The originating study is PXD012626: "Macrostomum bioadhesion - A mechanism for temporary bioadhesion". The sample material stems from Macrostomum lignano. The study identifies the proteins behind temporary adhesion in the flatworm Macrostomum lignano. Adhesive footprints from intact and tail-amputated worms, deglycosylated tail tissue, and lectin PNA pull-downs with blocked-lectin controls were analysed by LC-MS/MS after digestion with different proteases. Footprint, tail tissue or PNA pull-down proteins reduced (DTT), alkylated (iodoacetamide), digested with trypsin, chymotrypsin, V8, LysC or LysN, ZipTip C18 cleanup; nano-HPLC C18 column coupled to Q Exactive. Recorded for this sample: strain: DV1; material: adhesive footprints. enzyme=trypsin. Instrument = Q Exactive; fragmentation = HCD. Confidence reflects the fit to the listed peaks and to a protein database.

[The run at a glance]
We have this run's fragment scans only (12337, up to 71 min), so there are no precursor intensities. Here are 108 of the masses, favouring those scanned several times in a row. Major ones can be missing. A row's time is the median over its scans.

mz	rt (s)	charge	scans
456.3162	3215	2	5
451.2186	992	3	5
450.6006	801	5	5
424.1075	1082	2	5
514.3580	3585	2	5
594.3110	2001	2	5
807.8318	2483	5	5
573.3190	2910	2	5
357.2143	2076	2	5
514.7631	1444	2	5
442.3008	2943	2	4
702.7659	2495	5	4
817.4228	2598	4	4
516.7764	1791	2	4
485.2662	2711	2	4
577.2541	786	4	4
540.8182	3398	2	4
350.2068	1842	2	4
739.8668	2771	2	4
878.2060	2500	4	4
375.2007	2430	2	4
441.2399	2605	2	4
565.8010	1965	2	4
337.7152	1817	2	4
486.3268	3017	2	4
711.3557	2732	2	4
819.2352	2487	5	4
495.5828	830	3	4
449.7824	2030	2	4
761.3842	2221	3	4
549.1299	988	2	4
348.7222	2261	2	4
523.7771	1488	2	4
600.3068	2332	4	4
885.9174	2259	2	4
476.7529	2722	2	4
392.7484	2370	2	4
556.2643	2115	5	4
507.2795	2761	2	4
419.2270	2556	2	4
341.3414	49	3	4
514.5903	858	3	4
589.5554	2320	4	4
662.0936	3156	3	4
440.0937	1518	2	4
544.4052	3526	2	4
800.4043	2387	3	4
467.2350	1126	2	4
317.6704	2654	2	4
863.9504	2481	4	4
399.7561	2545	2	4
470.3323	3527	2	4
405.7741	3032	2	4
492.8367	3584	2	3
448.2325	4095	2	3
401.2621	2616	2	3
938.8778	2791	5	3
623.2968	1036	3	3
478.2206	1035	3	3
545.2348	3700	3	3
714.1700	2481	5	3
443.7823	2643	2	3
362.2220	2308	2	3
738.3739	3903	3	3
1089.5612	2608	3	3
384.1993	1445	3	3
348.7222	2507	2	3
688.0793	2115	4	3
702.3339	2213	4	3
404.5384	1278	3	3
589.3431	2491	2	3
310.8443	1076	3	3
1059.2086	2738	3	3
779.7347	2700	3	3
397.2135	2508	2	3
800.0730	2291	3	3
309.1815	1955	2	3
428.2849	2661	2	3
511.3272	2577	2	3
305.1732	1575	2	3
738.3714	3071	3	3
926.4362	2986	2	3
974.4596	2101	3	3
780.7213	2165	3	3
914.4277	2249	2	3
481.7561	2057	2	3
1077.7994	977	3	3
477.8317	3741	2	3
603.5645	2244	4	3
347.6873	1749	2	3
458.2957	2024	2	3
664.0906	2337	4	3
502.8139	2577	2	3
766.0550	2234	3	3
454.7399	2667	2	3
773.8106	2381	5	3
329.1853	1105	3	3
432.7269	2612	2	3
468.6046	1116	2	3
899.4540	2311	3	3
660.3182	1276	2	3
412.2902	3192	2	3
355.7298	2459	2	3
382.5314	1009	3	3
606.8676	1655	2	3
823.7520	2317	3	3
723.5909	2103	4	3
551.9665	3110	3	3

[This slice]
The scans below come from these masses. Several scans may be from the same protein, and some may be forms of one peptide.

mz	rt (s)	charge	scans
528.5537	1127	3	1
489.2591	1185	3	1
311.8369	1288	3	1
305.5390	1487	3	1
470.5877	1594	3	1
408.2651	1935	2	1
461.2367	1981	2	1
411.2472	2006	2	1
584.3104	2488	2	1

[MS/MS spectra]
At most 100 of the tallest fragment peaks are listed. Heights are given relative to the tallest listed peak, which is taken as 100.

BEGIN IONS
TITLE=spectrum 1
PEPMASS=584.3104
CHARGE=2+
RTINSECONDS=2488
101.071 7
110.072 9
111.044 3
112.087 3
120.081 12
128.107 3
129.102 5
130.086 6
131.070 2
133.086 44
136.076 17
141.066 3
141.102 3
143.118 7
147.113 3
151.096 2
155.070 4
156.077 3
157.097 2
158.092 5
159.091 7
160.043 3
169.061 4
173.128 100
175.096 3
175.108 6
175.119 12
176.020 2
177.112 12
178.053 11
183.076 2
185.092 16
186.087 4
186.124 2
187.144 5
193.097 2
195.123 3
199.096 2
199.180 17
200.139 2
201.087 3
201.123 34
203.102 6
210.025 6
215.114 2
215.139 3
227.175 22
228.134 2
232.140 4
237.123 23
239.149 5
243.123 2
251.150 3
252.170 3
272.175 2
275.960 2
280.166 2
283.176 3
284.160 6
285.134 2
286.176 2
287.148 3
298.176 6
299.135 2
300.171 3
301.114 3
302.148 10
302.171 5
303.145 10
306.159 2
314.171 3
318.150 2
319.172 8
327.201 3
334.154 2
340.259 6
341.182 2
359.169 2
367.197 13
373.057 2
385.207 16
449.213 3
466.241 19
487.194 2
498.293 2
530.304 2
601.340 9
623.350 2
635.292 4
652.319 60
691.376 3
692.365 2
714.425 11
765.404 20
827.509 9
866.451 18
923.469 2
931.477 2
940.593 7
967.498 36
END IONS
ID: SITTIWFSGR (99%)
From: VWFA domain-containing protein (A0A1I8JFZ9)
Marked peaks: 112.087: imm R-NH3, 120.081: imm F, 158.092: y1-NH3+, 159.091: imm W, 173.128: a2+, 175.108: int. TT-CO, 175.119: y1+, 185.092: int. TT-H2O, 187.144: int. IT-CO, 201.123: b2+, 203.102: int. TT, 215.114: y2-NH3+, 215.139: int. IT, 232.140: y2+, 272.175: int. IW-CO, 284.160: b3-H2O+, 300.171: int. IW, 302.148: y3-NH3+, 302.171: b3+, 306.159: int. WF-CO, 318.150: y5-NH3++, 319.172: y3+, 334.154: int. WF, 385.207: b4-H2O+, 449.213: y4-NH3+, 466.241: y4+, 498.293: b5-H2O+, 635.292: y5-NH3+, 652.319: y5+, 765.404: y6+, 866.451: y7+, 967.498: y8+

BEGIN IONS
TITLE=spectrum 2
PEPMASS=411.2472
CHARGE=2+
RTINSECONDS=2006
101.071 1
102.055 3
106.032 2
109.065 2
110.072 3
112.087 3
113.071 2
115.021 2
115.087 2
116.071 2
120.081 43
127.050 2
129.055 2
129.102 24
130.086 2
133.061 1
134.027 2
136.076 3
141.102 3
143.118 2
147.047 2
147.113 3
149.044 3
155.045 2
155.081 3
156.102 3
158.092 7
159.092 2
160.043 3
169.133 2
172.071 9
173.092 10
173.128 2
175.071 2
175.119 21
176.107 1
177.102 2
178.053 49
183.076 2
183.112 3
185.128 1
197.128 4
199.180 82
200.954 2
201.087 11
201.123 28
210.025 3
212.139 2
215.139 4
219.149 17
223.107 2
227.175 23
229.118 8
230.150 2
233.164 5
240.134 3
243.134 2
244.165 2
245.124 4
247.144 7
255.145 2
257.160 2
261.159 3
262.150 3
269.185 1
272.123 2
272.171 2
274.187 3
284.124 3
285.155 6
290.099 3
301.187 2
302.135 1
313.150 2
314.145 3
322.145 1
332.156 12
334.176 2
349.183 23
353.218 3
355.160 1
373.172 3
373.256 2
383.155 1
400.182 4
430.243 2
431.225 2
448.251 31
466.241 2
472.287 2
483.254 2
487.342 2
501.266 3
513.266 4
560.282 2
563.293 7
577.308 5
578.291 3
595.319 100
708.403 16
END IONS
ID: LLFVSSR (99%)
From: VWFA domain-containing protein (A0A1I8JFZ9)
Marked peaks: 112.087: imm R-NH3, 120.081: imm F, 158.092: y1-NH3+, 175.071: int. SS, 175.119: y1+, 199.180: a2+, 219.149: int. FV-CO, 227.175: b2+, 233.164: int. LF-CO, 245.124: y2-NH3+, 247.144: int. FV, 261.159: int. LF, 262.150: y2+, 332.156: y3-NH3+, 334.176: int. FVS, 349.183: y3+, 430.243: y4-H2O+, 431.225: y4-NH3+, 448.251: y4+, 577.308: y5-H2O+, 578.291: y5-NH3+, 595.319: y5+, 708.403: y6+

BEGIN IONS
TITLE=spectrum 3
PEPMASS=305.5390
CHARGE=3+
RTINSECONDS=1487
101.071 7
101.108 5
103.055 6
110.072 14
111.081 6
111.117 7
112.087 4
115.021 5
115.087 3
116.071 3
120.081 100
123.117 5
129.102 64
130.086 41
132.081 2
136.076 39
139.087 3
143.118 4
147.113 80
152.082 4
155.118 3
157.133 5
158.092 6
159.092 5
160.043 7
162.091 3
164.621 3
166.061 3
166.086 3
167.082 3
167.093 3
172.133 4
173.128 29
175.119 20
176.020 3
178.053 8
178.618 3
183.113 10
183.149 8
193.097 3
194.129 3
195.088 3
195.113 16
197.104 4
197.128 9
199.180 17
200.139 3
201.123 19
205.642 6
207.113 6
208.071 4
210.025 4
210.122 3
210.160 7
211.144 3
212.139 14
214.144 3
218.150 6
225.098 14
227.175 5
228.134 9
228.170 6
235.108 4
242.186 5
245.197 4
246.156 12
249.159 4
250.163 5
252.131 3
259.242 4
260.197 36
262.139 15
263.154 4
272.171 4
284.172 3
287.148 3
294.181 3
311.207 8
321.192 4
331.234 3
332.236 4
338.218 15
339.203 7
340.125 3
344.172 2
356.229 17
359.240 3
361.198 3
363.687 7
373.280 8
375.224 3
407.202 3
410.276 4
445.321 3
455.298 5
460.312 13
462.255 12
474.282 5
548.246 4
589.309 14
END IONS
ID: KVQVSIIK (99%)
From: VWFA domain-containing protein (A0A1I8JFZ9)
Marked peaks: 101.071: imm Q, 101.108: a1+, 129.102: y1-H2O+, 130.086: y1-NH3+, 147.113: y1+, 178.618: b3++, 210.160: b2-H2O+, 211.144: b2-NH3+, 228.170: b2+, 242.186: y2-H2O+, 260.197: y2+, 263.154: b5-NH3++, 338.218: b3-H2O+, 339.203: b3-NH3+, 356.229: b3+, 373.280: y3+, 455.298: b4+, 460.312: y4+

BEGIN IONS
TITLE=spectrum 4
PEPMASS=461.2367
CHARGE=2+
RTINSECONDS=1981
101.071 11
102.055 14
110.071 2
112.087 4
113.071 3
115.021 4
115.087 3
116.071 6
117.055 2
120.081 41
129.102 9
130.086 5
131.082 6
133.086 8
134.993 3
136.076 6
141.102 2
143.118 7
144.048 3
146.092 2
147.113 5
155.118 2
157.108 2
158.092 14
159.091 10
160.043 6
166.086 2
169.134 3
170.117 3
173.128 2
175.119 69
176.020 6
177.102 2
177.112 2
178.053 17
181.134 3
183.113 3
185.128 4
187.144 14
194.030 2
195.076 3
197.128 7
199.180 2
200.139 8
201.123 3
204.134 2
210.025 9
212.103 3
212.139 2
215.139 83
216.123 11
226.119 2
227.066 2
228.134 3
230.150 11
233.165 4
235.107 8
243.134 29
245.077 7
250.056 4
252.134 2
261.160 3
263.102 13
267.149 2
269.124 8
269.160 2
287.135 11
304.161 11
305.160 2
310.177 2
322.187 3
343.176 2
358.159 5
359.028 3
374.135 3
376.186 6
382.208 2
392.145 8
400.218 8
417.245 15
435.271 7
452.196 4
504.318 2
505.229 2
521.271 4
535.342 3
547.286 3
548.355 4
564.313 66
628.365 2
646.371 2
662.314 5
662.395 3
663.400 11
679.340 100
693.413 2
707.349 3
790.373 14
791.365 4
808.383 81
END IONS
ID: IEDFLER (95%); alternatively LEDFLER (5%)
The sequence fits with Ile and with Leu.
From: Small ribosomal subunit protein uS4 (A0A1I8HPE0)
Marked peaks (top candidate): 102.055: imm E, 112.087: imm R-NH3, 120.081: imm F, 157.108: y1-H2O+, 158.092: y1-NH3+, 175.119: y1+, 215.139: a2+, 227.066: int. ED-H2O, 233.165: int. FL-CO, 235.107: int. DF-CO, 243.134: b2+, 245.077: int. ED, 261.160: int. FL, 263.102: int. DF, 287.135: y2-NH3+, 304.161: y2+, 358.159: b3+, 374.135: int. EDF-H2O, 376.186: int. DFL, 392.145: int. EDF, 400.218: y3-NH3+, 417.245: y3+, 505.229: b4+, 547.286: y4-NH3+, 564.313: y4+, 662.314: y5-NH3+, 679.340: y5+, 790.373: y6-H2O+, 808.383: y6+

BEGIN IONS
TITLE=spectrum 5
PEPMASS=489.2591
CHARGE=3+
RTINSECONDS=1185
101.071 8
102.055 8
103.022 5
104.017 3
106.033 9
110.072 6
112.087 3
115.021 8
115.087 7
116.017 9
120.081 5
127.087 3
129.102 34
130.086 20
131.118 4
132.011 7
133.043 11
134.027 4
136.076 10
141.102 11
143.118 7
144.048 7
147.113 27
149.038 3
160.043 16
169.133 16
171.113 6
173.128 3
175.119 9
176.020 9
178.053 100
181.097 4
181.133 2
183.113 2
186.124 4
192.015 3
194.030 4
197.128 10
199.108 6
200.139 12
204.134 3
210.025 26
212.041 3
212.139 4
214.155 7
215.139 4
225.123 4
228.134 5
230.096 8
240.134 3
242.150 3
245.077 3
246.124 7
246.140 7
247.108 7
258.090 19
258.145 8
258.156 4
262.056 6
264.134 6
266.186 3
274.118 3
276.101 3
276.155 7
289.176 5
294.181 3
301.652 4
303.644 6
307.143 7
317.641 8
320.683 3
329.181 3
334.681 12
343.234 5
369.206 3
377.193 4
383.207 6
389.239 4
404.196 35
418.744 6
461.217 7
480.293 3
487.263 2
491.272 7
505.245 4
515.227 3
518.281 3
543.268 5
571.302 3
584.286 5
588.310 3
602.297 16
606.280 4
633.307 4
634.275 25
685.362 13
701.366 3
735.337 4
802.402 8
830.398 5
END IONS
ID: (cam)-KKPC(cam)PPVPTPC(cam)K (45%); alternatively K(cam)KPC(cam)PPVPTPC(cam)K (20%); alternatively KK(cam)PC(cam)PPVPTPC(cam)K (10%); alternatively anything else (25%)
The fragments leave the site open.
From: VWFA domain-containing protein (A0A1I8JFZ9), if the peptide is right
Marked peaks (top candidate): 129.102: y1-H2O+, 130.086: y1-NH3+, 133.043: imm C(cam), 147.113: y1+, 186.124: b1+, 301.652: y5++, 307.143: y2+, 334.681: b5++, 383.207: b6++, 404.196: y3+, 505.245: y4+, 571.302: b4+, 584.286: y5-H2O+, 602.297: y5+, 701.366: y6+

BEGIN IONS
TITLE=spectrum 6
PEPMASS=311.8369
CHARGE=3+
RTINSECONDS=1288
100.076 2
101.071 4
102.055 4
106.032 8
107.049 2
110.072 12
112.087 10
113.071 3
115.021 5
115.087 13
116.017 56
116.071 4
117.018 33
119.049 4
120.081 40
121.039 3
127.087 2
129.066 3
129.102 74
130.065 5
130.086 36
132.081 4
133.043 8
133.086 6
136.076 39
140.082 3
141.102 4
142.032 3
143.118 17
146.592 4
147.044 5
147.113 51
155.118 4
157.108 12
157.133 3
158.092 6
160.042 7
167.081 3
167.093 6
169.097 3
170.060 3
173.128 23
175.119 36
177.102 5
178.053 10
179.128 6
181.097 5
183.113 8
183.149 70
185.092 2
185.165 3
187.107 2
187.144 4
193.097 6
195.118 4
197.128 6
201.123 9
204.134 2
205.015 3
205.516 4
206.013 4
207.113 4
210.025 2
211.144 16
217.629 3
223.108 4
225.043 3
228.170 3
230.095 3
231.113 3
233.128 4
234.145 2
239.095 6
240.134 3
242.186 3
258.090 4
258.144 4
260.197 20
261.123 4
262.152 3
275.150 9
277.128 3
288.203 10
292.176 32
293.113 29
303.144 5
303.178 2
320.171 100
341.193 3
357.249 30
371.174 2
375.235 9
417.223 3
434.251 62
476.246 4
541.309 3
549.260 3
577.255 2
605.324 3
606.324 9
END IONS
ID: RYPC(cam)PIK (95%)
From: VWFA domain-containing protein (A0A1I8JFZ9)
Marked peaks: 112.087: imm R-NH3, 129.102: y1-H2O+, 130.086: y1-NH3+, 133.043: imm C(cam), 136.076: imm Y, 147.113: y1+, 179.128: y3++, 242.186: y2-H2O+, 260.197: y2+, 292.176: a2+, 303.144: b2-NH3+, 320.171: b2+, 357.249: y3+, 371.174: int. C(cam)PI, 417.223: b3+, 549.260: a4+, 577.255: b4+

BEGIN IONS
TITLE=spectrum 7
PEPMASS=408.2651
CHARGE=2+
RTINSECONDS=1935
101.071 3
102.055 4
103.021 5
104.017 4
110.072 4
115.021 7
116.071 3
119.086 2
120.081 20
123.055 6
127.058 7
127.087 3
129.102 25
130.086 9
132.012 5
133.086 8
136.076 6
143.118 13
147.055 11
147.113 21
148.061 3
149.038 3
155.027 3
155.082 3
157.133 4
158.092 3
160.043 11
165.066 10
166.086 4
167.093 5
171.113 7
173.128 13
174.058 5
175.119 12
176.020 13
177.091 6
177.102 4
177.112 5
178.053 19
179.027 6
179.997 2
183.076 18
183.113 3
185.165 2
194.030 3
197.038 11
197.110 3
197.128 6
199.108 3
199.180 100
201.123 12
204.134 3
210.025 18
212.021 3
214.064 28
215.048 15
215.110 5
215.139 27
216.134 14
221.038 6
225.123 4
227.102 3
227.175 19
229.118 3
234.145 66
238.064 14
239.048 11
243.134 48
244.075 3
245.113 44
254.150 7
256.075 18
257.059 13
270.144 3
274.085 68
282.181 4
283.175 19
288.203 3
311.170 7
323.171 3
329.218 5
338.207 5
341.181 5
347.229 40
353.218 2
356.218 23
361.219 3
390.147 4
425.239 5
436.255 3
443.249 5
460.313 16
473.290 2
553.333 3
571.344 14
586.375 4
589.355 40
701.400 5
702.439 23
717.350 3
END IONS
ID: IIEILSK (99%)
From: VWFA domain-containing protein (A0A1I8JFZ9)
Marked peaks: 102.055: imm E, 129.102: y1-H2O+, 130.086: y1-NH3+, 147.113: y1+, 199.180: a2+, 216.134: y2-H2O+, 227.175: b2+, 234.145: y2+, 329.218: y3-H2O+, 338.207: b3-H2O+, 347.229: y3+, 356.218: b3+, 443.249: int. EILS, 460.313: y4+, 571.344: y5-H2O+, 589.355: y5+, 702.439: y6+

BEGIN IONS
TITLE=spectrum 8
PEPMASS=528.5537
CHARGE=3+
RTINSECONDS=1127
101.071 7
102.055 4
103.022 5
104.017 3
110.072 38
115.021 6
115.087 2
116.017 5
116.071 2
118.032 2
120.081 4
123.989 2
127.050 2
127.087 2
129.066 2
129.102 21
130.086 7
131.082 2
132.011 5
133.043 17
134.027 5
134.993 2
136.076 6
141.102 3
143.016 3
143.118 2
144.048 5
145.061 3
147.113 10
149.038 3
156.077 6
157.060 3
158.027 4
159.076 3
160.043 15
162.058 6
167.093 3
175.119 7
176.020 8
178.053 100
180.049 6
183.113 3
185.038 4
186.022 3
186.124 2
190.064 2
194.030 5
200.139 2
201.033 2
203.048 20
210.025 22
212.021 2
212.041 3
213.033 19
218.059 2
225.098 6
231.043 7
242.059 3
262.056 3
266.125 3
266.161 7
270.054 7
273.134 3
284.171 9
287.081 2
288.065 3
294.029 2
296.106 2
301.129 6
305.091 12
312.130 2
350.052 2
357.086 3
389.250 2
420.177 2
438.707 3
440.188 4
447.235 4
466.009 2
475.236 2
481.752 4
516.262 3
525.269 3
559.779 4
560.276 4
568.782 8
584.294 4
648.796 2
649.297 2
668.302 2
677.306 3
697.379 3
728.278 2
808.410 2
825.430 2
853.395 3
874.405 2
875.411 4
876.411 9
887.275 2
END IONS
ID: C(pyrocam)SGC(cam)SSHQIHYHK (70%); alternatively anything else (30%)
From: VWFA domain-containing protein (A0A1I8JFZ9), if the peptide is right
Marked peaks: 101.071: imm Q, 110.072: imm H, 116.017: a1+, 129.102: y1-H2O+, 130.086: y1-NH3+, 133.043: imm C(cam), 136.076: imm Y, 147.113: y1+, 203.048: a2+, 213.033: b2-H2O+, 231.043: b2+, 266.161: y2-H2O+, 270.054: b3-H2O+, 284.171: y2+, 287.081: int. SGC(cam)-H2O, 288.065: b3+, 305.091: int. SGC(cam), 312.130: int. SSH, 440.188: int. SSHQ, 447.235: y3+, 481.752: y7++, 516.262: y8-H2O++, 525.269: y8++, 559.779: y9-H2O++, 560.276: y9-H2O++ M+1, 568.782: y9++, 584.294: y4+, 648.796: y10++, 649.297: y10++ M+1, 668.302: y11-H2O++, 677.306: y11++, 697.379: y5+, 808.410: y6-NH3+, 825.430: y6+, 887.275: b8+

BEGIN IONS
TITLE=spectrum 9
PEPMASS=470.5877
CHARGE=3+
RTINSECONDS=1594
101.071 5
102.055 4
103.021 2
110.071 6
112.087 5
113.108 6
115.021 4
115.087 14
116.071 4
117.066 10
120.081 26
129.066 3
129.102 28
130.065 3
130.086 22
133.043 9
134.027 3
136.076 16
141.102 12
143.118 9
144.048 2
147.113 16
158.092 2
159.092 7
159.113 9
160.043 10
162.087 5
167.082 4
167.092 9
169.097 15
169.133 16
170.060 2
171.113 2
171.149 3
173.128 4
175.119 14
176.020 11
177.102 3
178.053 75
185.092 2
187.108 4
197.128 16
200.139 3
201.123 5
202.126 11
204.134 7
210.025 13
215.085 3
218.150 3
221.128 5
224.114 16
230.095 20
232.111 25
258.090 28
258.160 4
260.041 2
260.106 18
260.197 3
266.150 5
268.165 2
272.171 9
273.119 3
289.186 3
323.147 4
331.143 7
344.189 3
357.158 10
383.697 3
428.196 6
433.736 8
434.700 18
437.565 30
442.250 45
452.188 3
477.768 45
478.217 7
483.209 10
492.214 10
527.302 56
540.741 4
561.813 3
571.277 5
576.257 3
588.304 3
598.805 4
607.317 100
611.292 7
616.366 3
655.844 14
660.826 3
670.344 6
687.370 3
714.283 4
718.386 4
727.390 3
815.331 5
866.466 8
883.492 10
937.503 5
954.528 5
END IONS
ID: VPC(cam)VAPVVC(cam)RPR (99%)
From: VWFA domain-containing protein (A0A1I8JFZ9)
Marked peaks: 112.087: imm R-NH3, 133.043: imm C(cam), 158.092: y1-NH3+, 169.133: a2+, 175.119: y1+, 197.128: b2+, 268.165: int. VAP, 272.171: y2+, 331.143: int. C(cam)VA, 344.189: y5++, 357.158: b3+, 428.196: int. PC(cam)VA, 433.736: y7-NH3++, 437.565: y11+++, 442.250: y7++, 477.768: y8++, 527.302: y9++, 571.277: y4-NH3+, 588.304: y4+, 598.805: y10-NH3++, 607.317: y10++, 655.844: y11++, 670.344: y5-NH3+, 687.370: y5+, 866.466: y7-NH3+, 883.492: y7+, 937.503: y8-NH3+, 954.528: y8+

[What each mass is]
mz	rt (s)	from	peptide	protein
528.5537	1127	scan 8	C(pyrocam)SGC(cam)SSHQIHYHK (uncertain)	VWFA domain-containing protein (A0A1I8JFZ9), if the peptide is right
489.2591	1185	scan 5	(cam)-KKPC(cam)PPVPTPC(cam)K (only a guess)	VWFA domain-containing protein (A0A1I8JFZ9), if the peptide is right
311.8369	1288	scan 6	RYPC(cam)PIK	VWFA domain-containing protein (A0A1I8JFZ9)
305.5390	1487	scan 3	KVQVSIIK	VWFA domain-containing protein (A0A1I8JFZ9)
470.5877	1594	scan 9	VPC(cam)VAPVVC(cam)RPR	VWFA domain-containing protein (A0A1I8JFZ9)
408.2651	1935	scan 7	IIEILSK	VWFA domain-containing protein (A0A1I8JFZ9)
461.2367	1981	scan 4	IEDFLER	Small ribosomal subunit protein uS4 (A0A1I8HPE0)
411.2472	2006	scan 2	LLFVSSR	VWFA domain-containing protein (A0A1I8JFZ9)
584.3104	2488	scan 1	SITTIWFSGR	VWFA domain-containing protein (A0A1I8JFZ9)

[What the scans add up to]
- Scans 1, 2, 3, 6, 7 and 9: 6 peptides of VWFA domain-containing protein (A0A1I8JFZ9). These scans cover residues 1343-1350, 1547-1553, 4730-4739, 4806-4817, 4832-4838 and 4924-4930 of its 5061 residues. Scans 5 and 8 may belong here too.